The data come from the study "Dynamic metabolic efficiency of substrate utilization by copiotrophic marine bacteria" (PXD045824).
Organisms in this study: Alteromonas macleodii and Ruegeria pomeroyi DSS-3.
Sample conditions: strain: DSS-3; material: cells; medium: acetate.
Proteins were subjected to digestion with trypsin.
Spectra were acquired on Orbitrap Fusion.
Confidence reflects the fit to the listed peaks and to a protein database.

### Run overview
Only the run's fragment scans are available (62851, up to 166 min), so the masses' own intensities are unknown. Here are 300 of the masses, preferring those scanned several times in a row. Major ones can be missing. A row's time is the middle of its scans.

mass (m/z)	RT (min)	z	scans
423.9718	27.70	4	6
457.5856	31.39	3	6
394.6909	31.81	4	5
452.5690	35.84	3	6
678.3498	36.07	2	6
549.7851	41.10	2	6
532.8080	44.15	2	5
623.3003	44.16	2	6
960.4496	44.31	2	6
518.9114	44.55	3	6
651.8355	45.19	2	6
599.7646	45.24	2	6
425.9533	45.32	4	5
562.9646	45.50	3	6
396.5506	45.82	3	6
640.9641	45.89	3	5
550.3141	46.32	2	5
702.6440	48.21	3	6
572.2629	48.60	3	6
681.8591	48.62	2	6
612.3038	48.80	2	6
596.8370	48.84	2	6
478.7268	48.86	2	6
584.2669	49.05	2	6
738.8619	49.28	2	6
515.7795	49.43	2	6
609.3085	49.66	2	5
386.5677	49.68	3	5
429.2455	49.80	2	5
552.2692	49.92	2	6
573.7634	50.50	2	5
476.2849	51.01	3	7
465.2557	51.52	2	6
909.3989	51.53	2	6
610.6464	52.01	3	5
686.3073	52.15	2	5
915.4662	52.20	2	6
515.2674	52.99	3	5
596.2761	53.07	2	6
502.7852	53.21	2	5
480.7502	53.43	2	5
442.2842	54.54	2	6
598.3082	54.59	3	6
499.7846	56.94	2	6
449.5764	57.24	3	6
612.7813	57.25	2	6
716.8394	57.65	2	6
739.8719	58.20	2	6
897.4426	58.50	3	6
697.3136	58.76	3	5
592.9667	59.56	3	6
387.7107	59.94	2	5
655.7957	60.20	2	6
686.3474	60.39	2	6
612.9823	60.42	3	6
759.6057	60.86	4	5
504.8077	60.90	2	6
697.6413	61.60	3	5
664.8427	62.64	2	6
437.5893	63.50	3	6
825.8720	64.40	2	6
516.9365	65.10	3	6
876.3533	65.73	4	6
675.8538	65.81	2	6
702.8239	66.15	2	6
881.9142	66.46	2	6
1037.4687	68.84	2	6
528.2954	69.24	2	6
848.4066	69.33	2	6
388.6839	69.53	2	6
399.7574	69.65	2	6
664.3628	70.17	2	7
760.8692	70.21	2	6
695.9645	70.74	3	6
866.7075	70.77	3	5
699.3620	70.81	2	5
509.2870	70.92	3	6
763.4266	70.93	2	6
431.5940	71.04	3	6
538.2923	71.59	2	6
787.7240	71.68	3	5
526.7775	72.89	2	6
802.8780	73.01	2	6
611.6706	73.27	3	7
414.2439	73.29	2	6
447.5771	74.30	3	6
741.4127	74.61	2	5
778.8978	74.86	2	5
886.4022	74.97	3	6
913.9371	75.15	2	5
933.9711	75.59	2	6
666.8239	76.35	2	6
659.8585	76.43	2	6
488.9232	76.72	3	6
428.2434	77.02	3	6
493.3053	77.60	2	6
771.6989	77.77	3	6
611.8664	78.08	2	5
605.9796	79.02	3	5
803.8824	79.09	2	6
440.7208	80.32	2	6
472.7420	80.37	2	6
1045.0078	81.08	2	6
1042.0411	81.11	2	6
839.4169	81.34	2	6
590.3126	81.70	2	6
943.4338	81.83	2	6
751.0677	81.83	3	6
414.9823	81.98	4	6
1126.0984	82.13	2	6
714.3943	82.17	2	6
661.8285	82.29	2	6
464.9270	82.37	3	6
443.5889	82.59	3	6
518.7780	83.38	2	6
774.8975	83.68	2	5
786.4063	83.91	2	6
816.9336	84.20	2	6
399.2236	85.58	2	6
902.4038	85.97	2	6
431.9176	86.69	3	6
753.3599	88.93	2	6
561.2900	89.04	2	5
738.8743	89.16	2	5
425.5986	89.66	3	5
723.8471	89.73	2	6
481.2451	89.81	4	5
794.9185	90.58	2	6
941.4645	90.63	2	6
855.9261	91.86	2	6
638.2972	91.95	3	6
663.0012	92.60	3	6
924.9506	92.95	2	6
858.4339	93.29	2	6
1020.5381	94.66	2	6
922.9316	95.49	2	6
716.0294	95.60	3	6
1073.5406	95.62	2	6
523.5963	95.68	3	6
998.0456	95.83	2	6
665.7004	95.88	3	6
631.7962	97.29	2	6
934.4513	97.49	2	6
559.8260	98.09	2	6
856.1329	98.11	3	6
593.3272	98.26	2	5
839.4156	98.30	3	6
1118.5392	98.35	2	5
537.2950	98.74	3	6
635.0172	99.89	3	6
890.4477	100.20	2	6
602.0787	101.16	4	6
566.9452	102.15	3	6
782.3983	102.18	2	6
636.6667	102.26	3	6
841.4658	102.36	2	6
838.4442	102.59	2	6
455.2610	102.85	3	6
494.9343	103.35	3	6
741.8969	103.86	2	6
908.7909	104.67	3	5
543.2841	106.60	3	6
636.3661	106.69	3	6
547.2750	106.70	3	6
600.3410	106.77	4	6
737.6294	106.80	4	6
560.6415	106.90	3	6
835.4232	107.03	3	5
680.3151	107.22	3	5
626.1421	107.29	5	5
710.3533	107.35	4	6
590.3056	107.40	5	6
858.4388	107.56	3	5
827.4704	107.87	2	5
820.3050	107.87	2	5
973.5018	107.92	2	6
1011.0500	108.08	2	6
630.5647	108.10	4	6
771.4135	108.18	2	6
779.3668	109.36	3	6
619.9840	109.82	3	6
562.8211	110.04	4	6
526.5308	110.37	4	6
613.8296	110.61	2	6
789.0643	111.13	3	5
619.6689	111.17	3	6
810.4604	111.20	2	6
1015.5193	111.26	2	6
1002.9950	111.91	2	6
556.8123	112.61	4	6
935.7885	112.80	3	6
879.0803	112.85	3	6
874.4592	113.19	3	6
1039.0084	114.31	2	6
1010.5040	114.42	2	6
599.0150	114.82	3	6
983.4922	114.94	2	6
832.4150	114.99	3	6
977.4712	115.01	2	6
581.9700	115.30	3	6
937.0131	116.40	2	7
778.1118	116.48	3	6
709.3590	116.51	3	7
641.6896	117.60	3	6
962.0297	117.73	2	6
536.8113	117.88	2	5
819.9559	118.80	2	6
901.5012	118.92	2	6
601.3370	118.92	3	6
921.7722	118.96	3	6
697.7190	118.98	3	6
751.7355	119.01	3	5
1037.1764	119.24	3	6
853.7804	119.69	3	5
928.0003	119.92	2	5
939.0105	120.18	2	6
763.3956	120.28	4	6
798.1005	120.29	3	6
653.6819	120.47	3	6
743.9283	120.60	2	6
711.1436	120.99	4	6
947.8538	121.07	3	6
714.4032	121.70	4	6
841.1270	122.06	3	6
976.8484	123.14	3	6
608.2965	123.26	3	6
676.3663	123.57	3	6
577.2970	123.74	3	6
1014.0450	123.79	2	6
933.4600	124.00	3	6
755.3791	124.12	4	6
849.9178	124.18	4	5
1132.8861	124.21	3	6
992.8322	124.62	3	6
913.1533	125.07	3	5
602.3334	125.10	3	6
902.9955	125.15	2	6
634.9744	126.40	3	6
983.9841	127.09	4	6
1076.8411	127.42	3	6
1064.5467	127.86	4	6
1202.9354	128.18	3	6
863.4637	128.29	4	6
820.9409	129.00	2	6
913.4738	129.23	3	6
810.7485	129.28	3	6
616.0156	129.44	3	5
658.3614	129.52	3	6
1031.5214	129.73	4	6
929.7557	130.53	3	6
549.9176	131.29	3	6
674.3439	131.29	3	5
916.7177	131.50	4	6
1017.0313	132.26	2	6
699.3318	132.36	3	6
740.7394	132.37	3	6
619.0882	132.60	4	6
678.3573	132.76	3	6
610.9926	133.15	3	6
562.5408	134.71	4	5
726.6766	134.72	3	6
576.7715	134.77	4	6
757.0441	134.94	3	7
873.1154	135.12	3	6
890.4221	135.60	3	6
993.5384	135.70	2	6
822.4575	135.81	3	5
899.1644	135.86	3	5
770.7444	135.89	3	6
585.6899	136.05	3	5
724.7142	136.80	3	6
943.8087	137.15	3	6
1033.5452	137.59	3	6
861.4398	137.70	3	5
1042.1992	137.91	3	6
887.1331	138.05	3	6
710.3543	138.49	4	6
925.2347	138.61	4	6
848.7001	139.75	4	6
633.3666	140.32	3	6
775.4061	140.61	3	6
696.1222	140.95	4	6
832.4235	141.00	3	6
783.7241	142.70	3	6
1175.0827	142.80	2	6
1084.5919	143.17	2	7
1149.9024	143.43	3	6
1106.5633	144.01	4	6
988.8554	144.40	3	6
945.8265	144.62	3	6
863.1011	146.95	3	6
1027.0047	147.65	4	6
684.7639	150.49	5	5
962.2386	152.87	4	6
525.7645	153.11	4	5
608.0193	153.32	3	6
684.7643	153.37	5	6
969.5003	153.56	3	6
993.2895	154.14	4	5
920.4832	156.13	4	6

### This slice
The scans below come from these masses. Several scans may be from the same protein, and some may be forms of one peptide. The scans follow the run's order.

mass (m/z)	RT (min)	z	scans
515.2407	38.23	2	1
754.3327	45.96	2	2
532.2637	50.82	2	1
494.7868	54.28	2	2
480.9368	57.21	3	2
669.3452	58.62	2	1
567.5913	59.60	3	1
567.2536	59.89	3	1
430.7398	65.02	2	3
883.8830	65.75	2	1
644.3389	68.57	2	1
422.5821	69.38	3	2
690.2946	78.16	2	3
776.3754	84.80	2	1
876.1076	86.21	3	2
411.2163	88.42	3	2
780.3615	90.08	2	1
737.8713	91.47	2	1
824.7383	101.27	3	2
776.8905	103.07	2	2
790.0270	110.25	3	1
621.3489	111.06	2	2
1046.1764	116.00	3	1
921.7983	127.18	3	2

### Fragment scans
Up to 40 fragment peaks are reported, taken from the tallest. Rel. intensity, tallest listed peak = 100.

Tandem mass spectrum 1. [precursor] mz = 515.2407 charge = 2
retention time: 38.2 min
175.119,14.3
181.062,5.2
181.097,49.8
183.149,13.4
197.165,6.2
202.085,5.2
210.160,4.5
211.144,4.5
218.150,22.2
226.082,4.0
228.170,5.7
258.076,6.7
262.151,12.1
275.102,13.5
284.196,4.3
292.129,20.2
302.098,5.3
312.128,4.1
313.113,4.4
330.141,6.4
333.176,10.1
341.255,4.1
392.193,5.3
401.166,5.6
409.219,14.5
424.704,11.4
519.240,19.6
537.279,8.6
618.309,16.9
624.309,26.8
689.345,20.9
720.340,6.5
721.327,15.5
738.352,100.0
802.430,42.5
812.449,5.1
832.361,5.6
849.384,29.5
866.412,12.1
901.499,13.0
Rank 1: YQNSQFSR, almost certain, 99%
What each peak is: y1 = 175.119, y2 = 262.151, b2-NH3 = 275.102, b2 = 292.129, int QNS-H2O = 312.128, int QNS = 330.141, y3-NH3 = 392.193, y3 = 409.219, y7-H2O²⁺ = 424.704, y4 = 537.279, y5 = 624.309, y6-H2O = 720.340, y6-NH3 = 721.327, y6 = 738.352, y7-NH3 = 849.384, y7 = 866.412
Apparently also in the isolation window: KVLAVGEDAK, 2+, precursor 515.30. Ions: y2 = 218.150, b2 = 228.170, y3 = 333.176, b3 = 341.255, y5 = 519.240, y6 = 618.309, y7 = 689.345, y8 = 802.430, b8 = 812.449, y9 = 901.499

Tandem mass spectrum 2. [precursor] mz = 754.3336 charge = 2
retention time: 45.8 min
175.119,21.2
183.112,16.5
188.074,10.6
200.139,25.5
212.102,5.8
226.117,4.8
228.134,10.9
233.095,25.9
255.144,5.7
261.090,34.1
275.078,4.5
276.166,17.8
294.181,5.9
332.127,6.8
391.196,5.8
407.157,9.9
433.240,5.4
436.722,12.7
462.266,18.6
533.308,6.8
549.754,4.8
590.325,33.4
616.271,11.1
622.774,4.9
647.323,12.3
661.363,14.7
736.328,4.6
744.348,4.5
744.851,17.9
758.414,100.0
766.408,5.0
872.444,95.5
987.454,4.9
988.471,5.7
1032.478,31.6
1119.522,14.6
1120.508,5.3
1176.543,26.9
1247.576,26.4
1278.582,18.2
Rank 1: MEAGSC[Carbamidomethyl]NPAGASVTR, almost certain, 99%
What each peak is: y1 = 175.119, int NP = 212.102, int PAG = 226.117, a2 = 233.095, b2 = 261.090, int C[Carbamidomethyl]N = 275.078, y2 = 276.166, b3 = 332.127, y4 = 462.266, y5 = 533.308, y6 = 590.325, y7 = 661.363, y8 = 758.414, y10 = 1032.478, y11 = 1119.522, y12 = 1176.543, y13 = 1247.576

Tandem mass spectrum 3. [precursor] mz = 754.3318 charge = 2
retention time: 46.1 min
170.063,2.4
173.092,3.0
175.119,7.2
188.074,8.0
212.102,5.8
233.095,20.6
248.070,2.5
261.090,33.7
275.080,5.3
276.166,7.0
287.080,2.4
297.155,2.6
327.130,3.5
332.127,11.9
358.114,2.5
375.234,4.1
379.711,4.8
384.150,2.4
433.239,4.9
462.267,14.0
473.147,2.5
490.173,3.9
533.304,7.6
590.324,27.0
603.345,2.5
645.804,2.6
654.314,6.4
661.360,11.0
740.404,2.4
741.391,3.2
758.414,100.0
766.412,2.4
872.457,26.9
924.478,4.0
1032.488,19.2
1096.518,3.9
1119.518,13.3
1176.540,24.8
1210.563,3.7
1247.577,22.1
Same precursor as scan 2 and at about the same time. Shared peaks include that scan's y5, y6, y7, y8, y10, y11, y12 and y13.
Rank 1: MEAGSC[Carbamidomethyl]NPAGASVTR, almost certain, 99%
What each peak is: y1 = 175.119, int NP = 212.102, a2 = 233.095, int SC[Carbamidomethyl] = 248.070, b2 = 261.090, int C[Carbamidomethyl]N = 275.080, y2 = 276.166, int PAGA = 297.155, b3 = 332.127, y3 = 375.234, y8²⁺ = 379.711, y4 = 462.267, y5 = 533.304, y6 = 590.324, y7 = 661.360, y8-H2O = 740.404, y8-NH3 = 741.391, y8 = 758.414, y9 = 872.457, y10 = 1032.488, y11 = 1119.518, y12 = 1176.540, y13 = 1247.577
Apparently also in the isolation window: AEPNGDGTYAVTGQK, 2+, precursor 754.35. Ions: y4 = 433.239, y6 = 603.345, y7 = 766.412, y9 = 924.478, y11 = 1096.518, y12 = 1210.563

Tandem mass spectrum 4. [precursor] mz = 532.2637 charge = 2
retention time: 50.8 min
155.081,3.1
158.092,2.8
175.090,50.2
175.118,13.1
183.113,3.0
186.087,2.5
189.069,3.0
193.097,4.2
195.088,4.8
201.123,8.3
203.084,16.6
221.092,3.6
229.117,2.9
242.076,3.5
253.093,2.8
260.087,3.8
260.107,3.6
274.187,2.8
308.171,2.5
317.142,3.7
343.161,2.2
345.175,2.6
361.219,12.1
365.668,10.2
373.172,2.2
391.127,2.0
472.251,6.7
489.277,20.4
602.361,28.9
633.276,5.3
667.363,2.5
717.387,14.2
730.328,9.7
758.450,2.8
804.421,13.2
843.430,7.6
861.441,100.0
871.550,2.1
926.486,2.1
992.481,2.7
Rank 1: AMGSDIQSVR, almost certain, 99%
What each peak is: y1-NH3 = 158.092, a2 = 175.090, y1 = 175.118, int MG = 189.069, int DI-CO = 201.123, b2 = 203.084, int DI = 229.117, int GSD-H2O = 242.076, int GSD = 260.087, b3 = 260.107, y2 = 274.187, y3 = 361.219, int GSDI = 373.172, int MGSD = 391.127, y4-NH3 = 472.251, y4 = 489.277, y5 = 602.361, y6 = 717.387, y7 = 804.421, y8-H2O = 843.430, y8 = 861.441, y9 = 992.481

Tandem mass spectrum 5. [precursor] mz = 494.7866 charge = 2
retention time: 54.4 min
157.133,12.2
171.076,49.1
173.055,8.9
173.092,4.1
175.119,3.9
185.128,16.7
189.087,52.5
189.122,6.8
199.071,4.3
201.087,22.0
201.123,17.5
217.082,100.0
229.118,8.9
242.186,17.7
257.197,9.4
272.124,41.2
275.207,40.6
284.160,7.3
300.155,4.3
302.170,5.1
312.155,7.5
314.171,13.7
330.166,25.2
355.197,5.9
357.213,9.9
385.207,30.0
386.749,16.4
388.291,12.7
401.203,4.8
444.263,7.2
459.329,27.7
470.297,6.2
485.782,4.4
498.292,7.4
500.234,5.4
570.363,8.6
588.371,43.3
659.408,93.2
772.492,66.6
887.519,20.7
Rank 1: TDLAEALKK, almost certain, 99%
What each peak is: int LA-CO = 157.133, int AE-CO = 173.092, int LA = 185.128, a2 = 189.087, b2-H2O = 199.071, int AE = 201.087, int DL-CO = 201.123, b2 = 217.082, int DL = 229.118, int LK = 242.186, y2-H2O = 257.197, int AEA = 272.124, y2 = 275.207, int DLA = 300.155, a3 = 302.170, b3-H2O = 312.155, int LAE = 314.171, b3 = 330.166, int LAEA = 385.207, y7²⁺ = 386.749, y3 = 388.291, b4 = 401.203, y8²⁺ = 444.263, y4 = 459.329, precursor-H2O²⁺ = 485.782, y5-H2O = 570.363, y5 = 588.371, y6 = 659.408, y7 = 772.492, y8 = 887.519

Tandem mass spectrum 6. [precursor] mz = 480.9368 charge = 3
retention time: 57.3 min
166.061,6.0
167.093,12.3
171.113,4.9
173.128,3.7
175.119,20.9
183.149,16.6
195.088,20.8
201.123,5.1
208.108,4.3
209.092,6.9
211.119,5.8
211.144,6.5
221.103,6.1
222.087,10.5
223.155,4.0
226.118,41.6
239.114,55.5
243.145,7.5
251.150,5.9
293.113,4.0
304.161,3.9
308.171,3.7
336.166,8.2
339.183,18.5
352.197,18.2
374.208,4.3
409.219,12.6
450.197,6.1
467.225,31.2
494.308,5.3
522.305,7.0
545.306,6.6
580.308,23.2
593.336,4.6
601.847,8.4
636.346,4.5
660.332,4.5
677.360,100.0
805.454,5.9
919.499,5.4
Rank 1: THLGLNKPIYER, almost certain, 99%
What each peak is: int LG = 171.113, y1 = 175.119, int PI-CO = 183.149, a2 = 211.119, int PI = 211.144, b2-H2O = 221.103, int HL-CO = 223.155, b2 = 239.114, int NK = 243.145, int HL = 251.150, int YE = 293.113, y2 = 304.161, int HLG = 308.171, y5²⁺ = 339.183, b3 = 352.197, b7-NH3²⁺ = 374.208, b4 = 409.219, y3-NH3 = 450.197, y3 = 467.225, a5 = 494.308, b5 = 522.305, y9²⁺ = 545.306, y4 = 580.308, y10-NH3²⁺ = 593.336, y10²⁺ = 601.847, b6 = 636.346, y5-NH3 = 660.332, y5 = 677.360, y6 = 805.454, y7 = 919.499

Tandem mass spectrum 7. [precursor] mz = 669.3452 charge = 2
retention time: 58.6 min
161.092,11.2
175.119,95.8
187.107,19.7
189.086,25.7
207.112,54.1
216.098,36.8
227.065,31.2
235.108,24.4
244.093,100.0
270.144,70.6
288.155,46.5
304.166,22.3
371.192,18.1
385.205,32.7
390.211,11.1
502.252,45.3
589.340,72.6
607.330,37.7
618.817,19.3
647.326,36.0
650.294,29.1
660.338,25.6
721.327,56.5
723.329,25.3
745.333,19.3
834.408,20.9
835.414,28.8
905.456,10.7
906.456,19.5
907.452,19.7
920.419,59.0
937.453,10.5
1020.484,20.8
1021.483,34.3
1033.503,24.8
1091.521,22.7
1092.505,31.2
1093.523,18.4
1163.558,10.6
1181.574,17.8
Rank 1: TSVISQDFRER, almost certain, 99%
What each peak is: a2 = 161.092, y1 = 175.119, b2 = 189.086, b3-H2O = 270.144, b3 = 288.155, y2 = 304.166, y4 = 607.330, y10²⁺ = 618.817, precursor-H2O²⁺ = 660.338, y7-NH3 = 920.419, y7 = 937.453, y8-NH3 = 1033.503, b10 = 1163.558
Apparently also in the isolation window: DQADALAMESQR, 2+, precursor 667.80. Ions: b2 = 244.093, y3 = 390.211, y5 = 650.294, y6 = 721.327, y7 = 834.408, y10 = 1091.521

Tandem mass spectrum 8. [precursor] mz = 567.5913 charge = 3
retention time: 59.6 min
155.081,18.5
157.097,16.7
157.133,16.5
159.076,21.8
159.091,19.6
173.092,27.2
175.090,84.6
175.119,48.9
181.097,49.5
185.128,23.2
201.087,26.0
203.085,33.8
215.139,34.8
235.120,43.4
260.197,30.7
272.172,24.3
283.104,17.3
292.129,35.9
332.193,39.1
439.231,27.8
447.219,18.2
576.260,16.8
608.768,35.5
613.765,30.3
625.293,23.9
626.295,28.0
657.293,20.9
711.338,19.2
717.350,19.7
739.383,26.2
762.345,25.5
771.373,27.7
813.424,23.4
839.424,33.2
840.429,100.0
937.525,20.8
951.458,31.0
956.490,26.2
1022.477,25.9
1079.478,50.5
Rank 1: MAPSPHGPYWEDGQK with an M+1 precursor, almost certain, 99%
What each peak is: imm W = 159.091, a2 = 175.090, b2 = 203.085, y3 = 332.193, y4 = 447.219, y5 = 576.260, y10²⁺ = 608.768, y11²⁺ = 657.293, y6 = 762.345, y8 = 1022.477, y9 = 1079.478

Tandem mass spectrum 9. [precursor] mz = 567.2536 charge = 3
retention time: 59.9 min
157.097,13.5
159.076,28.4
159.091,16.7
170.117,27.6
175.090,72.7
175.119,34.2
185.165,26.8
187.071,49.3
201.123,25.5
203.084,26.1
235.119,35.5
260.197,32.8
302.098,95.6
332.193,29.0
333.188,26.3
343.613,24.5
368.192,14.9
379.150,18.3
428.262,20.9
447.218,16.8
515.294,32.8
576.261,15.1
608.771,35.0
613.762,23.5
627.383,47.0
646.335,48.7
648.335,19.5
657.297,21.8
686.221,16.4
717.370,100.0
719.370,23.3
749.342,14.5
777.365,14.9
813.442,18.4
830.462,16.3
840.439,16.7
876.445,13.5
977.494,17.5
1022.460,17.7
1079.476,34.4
Rank 1: MAPSPHGPYWEDGQK, almost certain, 99%
What each peak is: imm W = 159.091, a2 = 175.090, b2 = 203.084, int EDG = 302.098, y3 = 332.193, y4 = 447.218, y5 = 576.261, y10²⁺ = 608.771, y11²⁺ = 657.297, y13²⁺ = 749.342, y8 = 1022.460, y9 = 1079.476

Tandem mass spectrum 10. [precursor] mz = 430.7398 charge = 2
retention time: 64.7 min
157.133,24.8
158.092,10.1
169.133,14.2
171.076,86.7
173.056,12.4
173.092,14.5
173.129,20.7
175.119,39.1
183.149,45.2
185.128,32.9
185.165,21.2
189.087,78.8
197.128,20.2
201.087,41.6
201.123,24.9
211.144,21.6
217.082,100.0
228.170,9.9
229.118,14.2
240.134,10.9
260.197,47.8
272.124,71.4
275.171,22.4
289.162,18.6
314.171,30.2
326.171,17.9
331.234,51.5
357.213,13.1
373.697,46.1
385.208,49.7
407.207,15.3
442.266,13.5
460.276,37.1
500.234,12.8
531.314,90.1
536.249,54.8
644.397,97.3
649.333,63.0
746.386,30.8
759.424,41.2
Compared with scan 5, the neutral mass is about 128.09 Da lighter. Shared peaks include that scan's b2. Shifted by that mass: scan 5's y3 to 260.197 (y2 here), y4 to 331.234 (y3 here), y5 to 460.276 (y4 here), y6 to 531.314 (y5 here), y7 to 644.397 (y6 here).
Rank 1: TDLAEALK, almost certain, 99%
What each peak is: a2 = 189.087, b2 = 217.082, y2 = 260.197, int AEA = 272.124, int LAE = 314.171, y3 = 331.234, int LAEA = 385.208, y4-H2O = 442.266, y4 = 460.276, y5 = 531.314, y6 = 644.397, y7 = 759.424

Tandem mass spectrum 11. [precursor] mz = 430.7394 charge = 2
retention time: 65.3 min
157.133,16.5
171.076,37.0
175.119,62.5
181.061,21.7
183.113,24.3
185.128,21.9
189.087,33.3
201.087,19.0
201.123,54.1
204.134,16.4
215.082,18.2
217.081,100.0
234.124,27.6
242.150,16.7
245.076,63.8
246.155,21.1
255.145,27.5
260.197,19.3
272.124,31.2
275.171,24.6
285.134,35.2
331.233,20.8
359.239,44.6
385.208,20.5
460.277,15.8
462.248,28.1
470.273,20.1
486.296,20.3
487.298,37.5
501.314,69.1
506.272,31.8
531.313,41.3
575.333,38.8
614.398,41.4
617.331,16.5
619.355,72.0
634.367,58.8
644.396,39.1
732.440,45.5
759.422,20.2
The same precursor as scan 10. Recurring here: that scan's b2, y2, y3, y4, y5, y6 and y7.
Rank 1: TDLAEALK, almost certain, 99%
What each peak is: a2 = 189.087, b2 = 217.081, y2 = 260.197, int AEA = 272.124, y3 = 331.233, int LAEA = 385.208, y4 = 460.277, y5 = 531.313, y6 = 644.396, y7 = 759.422

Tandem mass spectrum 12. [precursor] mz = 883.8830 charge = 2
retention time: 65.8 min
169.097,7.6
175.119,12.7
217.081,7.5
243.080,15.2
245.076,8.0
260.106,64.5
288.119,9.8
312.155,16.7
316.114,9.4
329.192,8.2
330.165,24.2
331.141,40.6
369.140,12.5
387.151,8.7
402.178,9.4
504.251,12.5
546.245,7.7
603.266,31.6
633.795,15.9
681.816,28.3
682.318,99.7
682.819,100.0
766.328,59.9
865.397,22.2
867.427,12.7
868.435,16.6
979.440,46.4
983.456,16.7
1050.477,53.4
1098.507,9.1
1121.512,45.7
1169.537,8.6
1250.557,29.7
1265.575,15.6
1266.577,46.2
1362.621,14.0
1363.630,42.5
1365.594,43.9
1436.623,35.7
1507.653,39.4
Rank 1: MQAADEAANVYGGC[Carbamidomethyl]GPR, almost certain, 99%
What each peak is: y1 = 175.119, int DE-CO = 217.081, b2-NH3 = 243.080, int DE = 245.076, b2 = 260.106, int ADE = 316.114, y3 = 329.192, b3 = 331.141, int AADE = 387.151, b4 = 402.178, y5 = 546.245, y6 = 603.266, y7 = 766.328, y8 = 865.397, y9 = 979.440, y10 = 1050.477, y11 = 1121.512, y12 = 1250.557, y13 = 1365.594, y14 = 1436.623, y15 = 1507.653

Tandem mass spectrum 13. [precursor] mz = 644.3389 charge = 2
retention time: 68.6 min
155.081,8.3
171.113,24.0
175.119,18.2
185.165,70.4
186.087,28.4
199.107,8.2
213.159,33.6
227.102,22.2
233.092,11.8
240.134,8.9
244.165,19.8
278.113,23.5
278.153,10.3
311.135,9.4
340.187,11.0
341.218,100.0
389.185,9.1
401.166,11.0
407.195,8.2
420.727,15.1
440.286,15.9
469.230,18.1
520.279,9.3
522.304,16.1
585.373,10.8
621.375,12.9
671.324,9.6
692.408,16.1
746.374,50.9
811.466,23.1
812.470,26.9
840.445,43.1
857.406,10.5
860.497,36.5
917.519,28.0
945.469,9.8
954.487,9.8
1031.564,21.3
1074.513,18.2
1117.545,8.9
Rank 1: GGAANGPAAVYAIR, highly likely, 90%
What each peak is: y1 = 175.119, b3 = 186.087, int PAA = 240.134, y4 = 522.304, y5 = 621.375, y6 = 692.408, y8 = 860.497, y9 = 917.519, y10 = 1031.564
Apparently also in the isolation window: LVEAQPEIEMK, 2+, precursor 643.84. Ions: b2 = 213.159, y2 = 278.153, y3 = 407.195, y4 = 520.279, y6 = 746.374, y8 = 945.469, y9 = 1074.513

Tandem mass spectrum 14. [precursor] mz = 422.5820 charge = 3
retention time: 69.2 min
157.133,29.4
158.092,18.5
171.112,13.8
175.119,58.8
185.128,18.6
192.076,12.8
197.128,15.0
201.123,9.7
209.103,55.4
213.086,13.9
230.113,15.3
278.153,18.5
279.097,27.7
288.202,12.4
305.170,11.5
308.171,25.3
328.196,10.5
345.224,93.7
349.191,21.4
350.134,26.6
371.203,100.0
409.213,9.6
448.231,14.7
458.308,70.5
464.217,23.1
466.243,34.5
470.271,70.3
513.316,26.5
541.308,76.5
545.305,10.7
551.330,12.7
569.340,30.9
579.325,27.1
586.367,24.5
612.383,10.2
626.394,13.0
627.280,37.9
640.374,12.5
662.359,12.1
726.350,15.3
Rank 1: AHVTGLTQIGIR, almost certain, 99%
What each peak is: y1-NH3 = 158.092, int GL = 171.112, y1 = 175.119, int VT = 201.123, b2 = 209.103, int TQ = 230.113, y2 = 288.202, b3 = 308.171, y3-NH3 = 328.196, y3 = 345.224, b5-H2O = 448.231, y4 = 458.308, b5 = 466.243, a6 = 551.330, y5-NH3 = 569.340, b6 = 579.325, y5 = 586.367, b7-H2O = 662.359
Apparently also in the isolation window: RVDVAVYDAMK, 3+, precursor 422.89. Ions: y2 = 278.153, y3 = 349.191, b3 = 371.203, y4 = 464.217, b4 = 470.271, b5 = 541.308, y5 = 627.280, b6 = 640.374, y6 = 726.350

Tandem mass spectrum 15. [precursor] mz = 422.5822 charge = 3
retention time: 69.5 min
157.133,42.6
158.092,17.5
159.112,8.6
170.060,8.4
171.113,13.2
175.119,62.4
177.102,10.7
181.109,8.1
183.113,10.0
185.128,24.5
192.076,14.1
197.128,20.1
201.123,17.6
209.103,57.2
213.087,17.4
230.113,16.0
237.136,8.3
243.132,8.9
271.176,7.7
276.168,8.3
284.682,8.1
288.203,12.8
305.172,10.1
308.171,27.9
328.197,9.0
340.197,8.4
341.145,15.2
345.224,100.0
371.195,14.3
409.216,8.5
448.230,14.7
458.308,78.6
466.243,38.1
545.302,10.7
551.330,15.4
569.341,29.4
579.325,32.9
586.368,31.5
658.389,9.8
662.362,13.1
The same precursor as scan 14 and at about the same time. Shared peaks include scan 14's b3, b5, b6, y1, y2, y3, y4 and y5.
Rank 1: AHVTGLTQIGIR, almost certain, 99%
What each peak is: y1-NH3 = 158.092, int GL = 171.113, y1 = 175.119, a2 = 181.109, int VT-H2O = 183.113, int VT = 201.123, b2 = 209.103, int TQ = 230.113, int HV = 237.136, y2-NH3 = 271.176, y2 = 288.203, b3 = 308.171, y3-NH3 = 328.197, y3 = 345.224, b4 = 409.216, b5-H2O = 448.230, y4 = 458.308, b5 = 466.243, a6 = 551.330, y5-NH3 = 569.341, b6 = 579.325, y5 = 586.368, b7-H2O = 662.362

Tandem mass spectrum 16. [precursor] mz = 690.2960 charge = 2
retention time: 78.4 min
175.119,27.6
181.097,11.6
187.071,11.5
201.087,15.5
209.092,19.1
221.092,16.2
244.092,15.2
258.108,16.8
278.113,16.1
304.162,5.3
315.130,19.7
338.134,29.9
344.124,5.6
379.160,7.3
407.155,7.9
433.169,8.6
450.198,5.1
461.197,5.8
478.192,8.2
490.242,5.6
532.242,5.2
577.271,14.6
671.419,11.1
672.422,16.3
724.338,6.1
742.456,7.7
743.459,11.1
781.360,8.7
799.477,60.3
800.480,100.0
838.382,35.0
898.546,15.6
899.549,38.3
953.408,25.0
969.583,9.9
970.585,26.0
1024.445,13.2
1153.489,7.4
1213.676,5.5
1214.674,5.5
Rank 1: EPEADGGFSWER, almost certain, 99%
What each peak is: y1 = 175.119, b2-H2O = 209.092, int ADG = 244.092, y2 = 304.162, b3-H2O = 338.134, y3 = 490.242, y4 = 577.271, y5 = 724.338, y6 = 781.360, y7 = 838.382, y8 = 953.408, y9 = 1024.445, y10 = 1153.489

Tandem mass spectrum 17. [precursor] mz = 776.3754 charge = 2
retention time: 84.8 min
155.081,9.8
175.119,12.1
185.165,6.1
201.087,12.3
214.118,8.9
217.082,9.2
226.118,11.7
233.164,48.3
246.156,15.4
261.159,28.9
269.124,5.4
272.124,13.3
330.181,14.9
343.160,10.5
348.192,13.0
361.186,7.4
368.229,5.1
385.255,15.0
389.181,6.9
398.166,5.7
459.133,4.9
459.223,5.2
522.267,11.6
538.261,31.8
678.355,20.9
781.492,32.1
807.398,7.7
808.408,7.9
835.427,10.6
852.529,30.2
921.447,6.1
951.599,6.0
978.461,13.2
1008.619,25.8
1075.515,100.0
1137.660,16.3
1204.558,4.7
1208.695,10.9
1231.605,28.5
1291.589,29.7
Rank 1: FLSEPGNEGVFEAR, almost certain, 99%
What each peak is: int PG = 155.081, y1 = 175.119, int EA = 201.087, int SE = 217.082, a2 = 233.164, y2 = 246.156, b2 = 261.159, int PGN = 269.124, b3-H2O = 330.181, b3 = 348.192, int EPGN = 398.166, b4-H2O = 459.223, y4 = 522.267, y10²⁺ = 538.261, y6 = 678.355, y7 = 807.398, y7 isotope = 808.408, y8 = 921.447, y9 = 978.461, y10 = 1075.515, y11 = 1204.558, y12 = 1291.589
Apparently also in the isolation window: AAAEAEGVAPISVPIR, 2+, precursor 775.93. Ions: b3 = 214.118, b4 = 343.160, y3 = 385.255, y7 = 781.492, y8 = 852.529, y9 = 951.599, y10 = 1008.619, y11 = 1137.660, y12 = 1208.695

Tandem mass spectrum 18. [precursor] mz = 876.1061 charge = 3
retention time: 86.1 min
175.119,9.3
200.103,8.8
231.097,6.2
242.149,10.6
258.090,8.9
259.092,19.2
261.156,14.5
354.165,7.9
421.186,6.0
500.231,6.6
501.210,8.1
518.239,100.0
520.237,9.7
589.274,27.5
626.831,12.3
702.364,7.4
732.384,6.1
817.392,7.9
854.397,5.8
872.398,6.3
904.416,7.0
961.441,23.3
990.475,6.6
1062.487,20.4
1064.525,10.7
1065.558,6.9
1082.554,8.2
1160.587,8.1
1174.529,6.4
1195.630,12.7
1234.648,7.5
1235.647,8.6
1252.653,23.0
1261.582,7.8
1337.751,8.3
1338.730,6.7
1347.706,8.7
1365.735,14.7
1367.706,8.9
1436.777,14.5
Rank 1: EELQSERPIIGIAQTGSDIAPC[Carbamidomethyl]NK, almost certain, 99%
What each peak is: int AQ = 200.103, a2 = 231.097, int LQ = 242.149, int PC[Carbamidomethyl] = 258.090, b2 = 259.092, y2 = 261.156, b3-H2O = 354.165, y3 = 421.186, b4 = 500.231, y4-NH3 = 501.210, y4 = 518.239, y5 = 589.274, b11²⁺ = 626.831, y6 = 702.364, y7 = 817.392, b7-H2O = 854.397, b7 = 872.398, y8 = 904.416, y9 = 961.441, y10 = 1062.487, b9-H2O = 1064.525, b9 = 1082.554, b10 = 1195.630, b11-H2O = 1234.648, b11-H2O isotope = 1235.647, b11 = 1252.653, y12 = 1261.582, b12 = 1365.735, b13 = 1436.777

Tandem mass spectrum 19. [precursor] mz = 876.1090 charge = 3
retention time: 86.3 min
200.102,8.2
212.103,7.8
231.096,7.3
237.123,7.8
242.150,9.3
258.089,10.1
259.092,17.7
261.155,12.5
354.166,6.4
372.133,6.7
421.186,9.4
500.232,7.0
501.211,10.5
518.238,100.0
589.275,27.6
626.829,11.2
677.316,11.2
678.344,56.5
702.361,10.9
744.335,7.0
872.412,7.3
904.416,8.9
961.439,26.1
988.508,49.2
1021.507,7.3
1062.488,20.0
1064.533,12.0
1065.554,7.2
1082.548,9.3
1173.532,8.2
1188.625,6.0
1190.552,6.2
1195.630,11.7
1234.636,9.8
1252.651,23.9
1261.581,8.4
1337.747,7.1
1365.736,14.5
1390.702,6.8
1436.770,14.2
The same precursor as scan 18 and at about the same time. The peaks in common include scan 18's y3, y4, y5, y6, y8, y9, y10 and y12.
Rank 1: EELQSERPIIGIAQTGSDIAPC[Carbamidomethyl]NK, almost certain, 99%
What each peak is: int AQ = 200.102, a2 = 231.096, int LQ = 242.150, int PC[Carbamidomethyl] = 258.089, b2 = 259.092, y2 = 261.155, b3-H2O = 354.166, int PC[Carbamidomethyl]N = 372.133, y3 = 421.186, b4 = 500.232, y4-NH3 = 501.211, y4 = 518.238, y5 = 589.275, b11²⁺ = 626.829, y6 = 702.361, b7 = 872.412, y8 = 904.416, y9 = 961.439, y10 = 1062.488, b9-H2O = 1064.533, b9 = 1082.548, y11 = 1190.552, b10 = 1195.630, b11-H2O = 1234.636, b11 = 1252.651, y12 = 1261.581, a12 = 1337.747, b12 = 1365.736, b13 = 1436.770

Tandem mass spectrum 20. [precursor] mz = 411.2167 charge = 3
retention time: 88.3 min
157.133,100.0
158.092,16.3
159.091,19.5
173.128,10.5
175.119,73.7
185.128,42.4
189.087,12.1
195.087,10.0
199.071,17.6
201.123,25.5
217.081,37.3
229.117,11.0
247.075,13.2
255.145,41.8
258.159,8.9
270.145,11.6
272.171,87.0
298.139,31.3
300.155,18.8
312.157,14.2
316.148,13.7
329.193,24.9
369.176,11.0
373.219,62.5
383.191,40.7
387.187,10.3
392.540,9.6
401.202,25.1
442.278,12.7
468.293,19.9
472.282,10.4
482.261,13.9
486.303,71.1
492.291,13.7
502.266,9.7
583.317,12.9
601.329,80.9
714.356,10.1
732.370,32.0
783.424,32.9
Rank 1: AIDTVMDLTPR, almost certain, 99%
What each peak is: a2 = 157.133, y1-NH3 = 158.092, int TV-CO = 173.128, y1 = 175.119, b2 = 185.128, int DT-CO = 189.087, int DT-H2O = 199.071, int TV = 201.123, int DT = 217.081, int ID = 229.117, int MD = 247.075, y2-NH3 = 255.145, y2 = 272.171, int DTV-H2O = 298.139, b3 = 300.155, int DTV = 316.148, y3 = 373.219, b4-H2O = 383.191, b4 = 401.202, y4-H2O = 468.293, b5-H2O = 482.261, y4 = 486.303, y5-H2O = 583.317, y5 = 601.329, y6-H2O = 714.356, y6 = 732.370

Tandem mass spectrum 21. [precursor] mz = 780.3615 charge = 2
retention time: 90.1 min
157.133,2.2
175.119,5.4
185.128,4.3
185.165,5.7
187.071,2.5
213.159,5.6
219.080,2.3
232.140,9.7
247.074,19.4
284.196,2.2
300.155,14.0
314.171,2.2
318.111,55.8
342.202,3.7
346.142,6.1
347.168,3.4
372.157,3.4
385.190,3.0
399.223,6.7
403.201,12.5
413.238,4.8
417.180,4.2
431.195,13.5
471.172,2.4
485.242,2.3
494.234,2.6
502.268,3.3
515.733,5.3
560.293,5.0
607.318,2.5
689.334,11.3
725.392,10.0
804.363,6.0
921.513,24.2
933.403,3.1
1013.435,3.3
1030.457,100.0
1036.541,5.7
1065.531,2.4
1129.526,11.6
Rank 1: MDALVPEDEWQAR, almost certain, 99%
What each peak is: int AL-CO = 157.133, y1 = 175.119, int AL = 185.128, int LV-CO = 185.165, int DA = 187.071, int LV = 213.159, a2 = 219.080, b2 = 247.074, int ALV = 284.196, int DAL = 300.155, b3 = 318.111, int DALV = 399.223, a4 = 403.201, b4 = 431.195, int PEDE = 471.172, y8²⁺ = 515.733, y4 = 560.293, y5 = 689.334, y6 = 804.363, y7 = 933.403, y8-NH3 = 1013.435, y8 = 1030.457, y9 = 1129.526
Apparently also in the isolation window: AGFDTSGQSVLFDGR, 2+, precursor 778.87. Ions: y2 = 232.140, y3 = 347.168, y4 = 494.234, y5 = 607.318, y10 = 1065.531

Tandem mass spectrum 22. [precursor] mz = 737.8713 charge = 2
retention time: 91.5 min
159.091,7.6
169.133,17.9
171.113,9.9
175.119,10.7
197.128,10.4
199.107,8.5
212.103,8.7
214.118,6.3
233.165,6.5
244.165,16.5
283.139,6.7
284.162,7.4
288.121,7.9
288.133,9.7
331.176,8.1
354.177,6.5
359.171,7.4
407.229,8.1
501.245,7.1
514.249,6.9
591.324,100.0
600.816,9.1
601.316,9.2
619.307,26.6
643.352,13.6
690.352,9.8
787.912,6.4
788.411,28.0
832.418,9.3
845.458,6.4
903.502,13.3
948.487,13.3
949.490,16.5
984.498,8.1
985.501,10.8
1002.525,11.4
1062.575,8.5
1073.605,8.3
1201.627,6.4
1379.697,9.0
Rank 1: WSPTGINVPDYPK with an M+1 precursor, almost certain, 99%
What each peak is: imm W = 159.091, y2 = 244.165, y3 = 407.229, y11²⁺ = 600.816, y11²⁺ isotope = 601.316, y5 = 619.307, y7 = 832.418, y9-NH3 = 985.501, y9 = 1002.525

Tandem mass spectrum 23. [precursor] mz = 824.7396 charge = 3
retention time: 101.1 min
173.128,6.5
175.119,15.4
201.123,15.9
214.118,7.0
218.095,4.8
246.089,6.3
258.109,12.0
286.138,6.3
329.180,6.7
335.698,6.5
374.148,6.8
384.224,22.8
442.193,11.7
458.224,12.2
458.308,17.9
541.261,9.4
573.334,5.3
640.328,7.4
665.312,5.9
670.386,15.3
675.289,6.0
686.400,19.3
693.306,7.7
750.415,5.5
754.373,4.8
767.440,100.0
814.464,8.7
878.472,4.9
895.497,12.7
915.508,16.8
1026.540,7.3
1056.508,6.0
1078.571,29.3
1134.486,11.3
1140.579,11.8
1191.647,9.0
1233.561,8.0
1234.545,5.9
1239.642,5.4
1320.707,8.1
Rank 1: GVGC[Carbamidomethyl]VGYPGSAEVVNMQPPDAVIR, almost certain, 99%
What each peak is: y1 = 175.119, b3 = 214.118, int NM-CO = 218.095, int NM = 246.089, int DAV = 286.138, y6²⁺ = 335.698, b4 = 374.148, y7²⁺ = 384.224, int PGSAE = 442.193, y4 = 458.308, int PGSAEV = 541.261, y5 = 573.334, y6 = 670.386, b7-H2O = 675.289, b7 = 693.306, y7-NH3 = 750.415, y7 = 767.440, y8-NH3 = 878.472, y8 = 895.497, y9 = 1026.540, b12 = 1134.486, y10 = 1140.579, b13 = 1233.561, y11 = 1239.642, y12-H2O = 1320.707
Apparently also in the isolation window: SLQEIYTQPAMLVR, 2+, precursor 824.94. Ions: b2 = 201.123, b3 = 329.180, b4 = 458.224, y6 = 686.400, y7 = 814.464, y8 = 915.508, y9 = 1078.571, y10 = 1191.647

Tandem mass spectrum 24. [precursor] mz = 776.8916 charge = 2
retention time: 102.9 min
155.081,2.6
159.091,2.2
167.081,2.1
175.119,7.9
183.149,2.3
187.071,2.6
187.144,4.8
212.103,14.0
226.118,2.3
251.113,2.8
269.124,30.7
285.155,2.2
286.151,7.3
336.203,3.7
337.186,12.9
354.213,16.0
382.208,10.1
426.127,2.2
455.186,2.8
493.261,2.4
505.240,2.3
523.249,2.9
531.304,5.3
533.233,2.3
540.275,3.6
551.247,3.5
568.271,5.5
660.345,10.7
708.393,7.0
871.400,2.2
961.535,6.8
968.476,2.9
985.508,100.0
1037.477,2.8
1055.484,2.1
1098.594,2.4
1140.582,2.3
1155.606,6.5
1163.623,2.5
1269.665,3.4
Rank 1: GEPNGIPIDEWGIR, almost certain, 99%
What each peak is: imm W = 159.091, y1 = 175.119, b2 = 187.071, int PN = 212.103, int PNG = 269.124, int NGI = 285.155, int PNGI = 382.208, b5 = 455.186, y8²⁺ = 493.261, y4 = 531.304, a6 = 540.275, b6-NH3 = 551.247, b6 = 568.271, y5 = 660.345, y8-NH3 = 968.476, y8 = 985.508, y9 = 1098.594, y10 = 1155.606, y11 = 1269.665

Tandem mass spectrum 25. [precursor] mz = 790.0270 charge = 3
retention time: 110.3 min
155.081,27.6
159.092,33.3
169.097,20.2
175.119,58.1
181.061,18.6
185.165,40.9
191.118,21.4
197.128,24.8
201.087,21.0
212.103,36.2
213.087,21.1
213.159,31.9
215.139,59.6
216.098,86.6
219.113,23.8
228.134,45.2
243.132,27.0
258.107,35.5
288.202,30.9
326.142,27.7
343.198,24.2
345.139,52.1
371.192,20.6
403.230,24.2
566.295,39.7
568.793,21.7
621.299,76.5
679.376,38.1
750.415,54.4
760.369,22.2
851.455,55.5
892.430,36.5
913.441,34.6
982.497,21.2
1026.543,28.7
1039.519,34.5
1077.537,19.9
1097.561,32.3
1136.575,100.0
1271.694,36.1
Rank 1: SQEWFDNPNNPGMTALYVER, almost certain, 99%
What each peak is: int PG = 155.081, imm W = 159.092, y1 = 175.119, int NP = 212.103, b2 = 216.098, int QE = 258.107, b3 = 345.139, y3 = 403.230, y4 = 566.295, y10²⁺ = 568.793, y5 = 679.376, y6 = 750.415, y7 = 851.455, y8 = 982.497, y9 = 1039.519, y10 = 1136.575

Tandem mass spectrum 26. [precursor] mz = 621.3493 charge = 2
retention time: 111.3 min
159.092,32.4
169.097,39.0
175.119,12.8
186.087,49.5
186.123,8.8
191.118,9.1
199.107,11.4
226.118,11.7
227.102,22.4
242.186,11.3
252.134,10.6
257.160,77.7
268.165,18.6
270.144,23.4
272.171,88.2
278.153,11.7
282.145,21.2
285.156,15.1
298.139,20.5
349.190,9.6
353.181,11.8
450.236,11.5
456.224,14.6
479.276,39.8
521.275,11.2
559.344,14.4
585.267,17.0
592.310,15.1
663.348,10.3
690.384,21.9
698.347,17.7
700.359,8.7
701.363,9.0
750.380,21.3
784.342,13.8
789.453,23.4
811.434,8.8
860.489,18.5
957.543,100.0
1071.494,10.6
Rank 1: AGGVPAVMGELLK, almost certain, 99%
What each peak is: b3 = 186.087, y2-H2O = 242.186, a4 = 257.160, int VPA = 268.165, b4 = 285.156, int PAVMG = 456.224, y9²⁺ = 479.276, y5 = 559.344, int PAVMGE = 585.267, y6 = 690.384, y7 = 789.453, y8 = 860.489, y9 = 957.543

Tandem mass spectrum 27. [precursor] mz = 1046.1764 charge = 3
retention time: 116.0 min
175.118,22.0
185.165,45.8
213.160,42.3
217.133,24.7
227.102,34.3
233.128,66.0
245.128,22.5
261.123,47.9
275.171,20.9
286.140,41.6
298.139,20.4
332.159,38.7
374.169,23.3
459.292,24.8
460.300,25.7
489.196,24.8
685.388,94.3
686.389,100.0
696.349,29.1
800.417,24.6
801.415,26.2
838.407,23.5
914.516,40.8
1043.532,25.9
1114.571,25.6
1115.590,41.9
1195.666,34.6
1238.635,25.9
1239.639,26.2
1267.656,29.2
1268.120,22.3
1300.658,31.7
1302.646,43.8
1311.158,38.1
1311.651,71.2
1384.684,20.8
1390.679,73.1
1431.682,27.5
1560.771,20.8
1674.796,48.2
Rank 1: AAEPYAGMEINVLSEGIPTHSYESEVLTK with an M+1 precursor, about even, 60%
What each peak is: y19-NH3²⁺ = 1043.532, y22²⁺ = 1238.635, y24²⁺ = 1302.646, y12 = 1390.679, y14 = 1560.771

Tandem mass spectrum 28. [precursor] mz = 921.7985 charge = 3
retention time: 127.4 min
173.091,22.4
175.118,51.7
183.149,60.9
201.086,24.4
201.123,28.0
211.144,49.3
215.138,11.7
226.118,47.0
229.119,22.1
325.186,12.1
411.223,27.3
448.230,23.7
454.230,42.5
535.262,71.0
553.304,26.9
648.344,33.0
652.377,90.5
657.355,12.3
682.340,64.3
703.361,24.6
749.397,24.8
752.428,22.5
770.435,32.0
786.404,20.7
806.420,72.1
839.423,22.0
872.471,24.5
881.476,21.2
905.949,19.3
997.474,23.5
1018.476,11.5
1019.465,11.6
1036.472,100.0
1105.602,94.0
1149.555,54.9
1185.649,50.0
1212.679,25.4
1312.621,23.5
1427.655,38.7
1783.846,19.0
Rank 1: LTSLAQGVPIGGELDYLDDGTISAAMR, almost certain, 99%
What each peak is: y1 = 175.118, int PI-CO = 183.149, int SL = 201.123, int PI = 211.144, b2 = 215.138, int LD = 229.119, int PIGG = 325.186, y4 = 448.230, int PIGGE = 454.230, y5 = 535.262, y6 = 648.344, y7 = 749.397, b8-H2O = 752.428, b8 = 770.435, y8 = 806.420, y19²⁺ = 997.474, y10-H2O = 1018.476, y10-NH3 = 1019.465, y10 = 1036.472, y11 = 1149.555, y12 = 1312.621, y13 = 1427.655, y17 = 1783.846

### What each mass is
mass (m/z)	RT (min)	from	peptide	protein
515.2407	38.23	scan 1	YQNSQFSR	Dihydroxy-acid dehydratase, putative (Q5LQS8)
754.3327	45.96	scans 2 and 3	MEAGSC[Carbamidomethyl]NPAGASVTR	Sugar ABC transporter, periplasmic sugar-binding protein (Q5LVT7)
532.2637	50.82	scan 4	AMGSDIQSVR	Agmatinase, putative (Q5LVM2)
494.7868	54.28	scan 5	TDLAEALKK	metK
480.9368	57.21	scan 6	THLGLNKPIYER	metK
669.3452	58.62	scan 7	TSVISQDFRER	Dihydroxy-acid dehydratase, putative (Q5LQS8)
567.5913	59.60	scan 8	MAPSPHGPYWEDGQK with an M+1 precursor	Sugar ABC transporter, periplasmic sugar-binding protein (Q5LVT7)
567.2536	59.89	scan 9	MAPSPHGPYWEDGQK	Sugar ABC transporter, periplasmic sugar-binding protein (Q5LVT7)
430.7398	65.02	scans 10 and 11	TDLAEALK	metK
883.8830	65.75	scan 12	MQAADEAANVYGGC[Carbamidomethyl]GPR	Sugar ABC transporter, periplasmic sugar-binding protein (Q5LVT7)
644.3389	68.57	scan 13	GGAANGPAAVYAIR	Sugar ABC transporter, periplasmic sugar-binding protein (Q5LVT7)
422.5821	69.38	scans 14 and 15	AHVTGLTQIGIR	Agmatinase, putative (Q5LVM2)
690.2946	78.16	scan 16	EPEADGGFSWER	metK
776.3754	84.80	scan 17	FLSEPGNEGVFEAR	Dihydroxy-acid dehydratase, putative (Q5LQS8)
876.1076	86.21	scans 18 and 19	EELQSERPIIGIAQTGSDIAPC[Carbamidomethyl]NK	Dihydroxy-acid dehydratase, putative (Q5LQS8)
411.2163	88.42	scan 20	AIDTVMDLTPR	metK
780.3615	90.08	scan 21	MDALVPEDEWQAR	Dihydroxy-acid dehydratase, putative (Q5LQS8)
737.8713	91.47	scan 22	WSPTGINVPDYPK with an M+1 precursor	Sugar ABC transporter, periplasmic sugar-binding protein (Q5LVT7)
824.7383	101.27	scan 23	GVGC[Carbamidomethyl]VGYPGSAEVVNMQPPDAVIR	Dihydroxy-acid dehydratase, putative (Q5LQS8)
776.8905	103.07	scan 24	GEPNGIPIDEWGIR	Sugar ABC transporter, periplasmic sugar-binding protein (Q5LVT7)
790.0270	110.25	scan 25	SQEWFDNPNNPGMTALYVER	Dihydroxy-acid dehydratase, putative (Q5LQS8)
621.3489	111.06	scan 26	AGGVPAVMGELLK	Dihydroxy-acid dehydratase, putative (Q5LQS8)
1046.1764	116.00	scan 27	AAEPYAGMEINVLSEGIPTHSYESEVLTK with an M+1 precursor (uncertain)	Sugar ABC transporter, periplasmic sugar-binding protein (Q5LVT7), if the peptide is right
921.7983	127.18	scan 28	LTSLAQGVPIGGELDYLDDGTISAAMR	recR

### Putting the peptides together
- Scans 1, 7, 17, 18, 19, 21, 23, 25 and 26: 8 peptides of Dihydroxy-acid dehydratase, putative (SPO2410, Q5LQS8). These scans cover residues 12-63, 328-340, 399-423, 454-477 and 531-543 of its 593 residues.
- Scans 2, 3, 8, 9, 12, 13, 22 and 24: 6 peptides of Sugar ABC transporter, periplasmic sugar-binding protein (SPO0608, Q5LVT7). These scans cover residues 284-326, 392-406, 485-497 and 534-550 of its 592 residues. Scan 27 may belong here too.
- Scans 4, 14 and 15: 2 peptides of Agmatinase, putative (SPO0678, Q5LVM2). These scans cover residues 182-193 and 208-217 of its 319 residues.
- Scans 5, 6, 10, 11, 16 and 20: 5 peptides of S-adenosylmethionine synthase (metK, Q5LLL2). These scans cover residues 336-346, 350-361 and 371-391 of its 393 residues.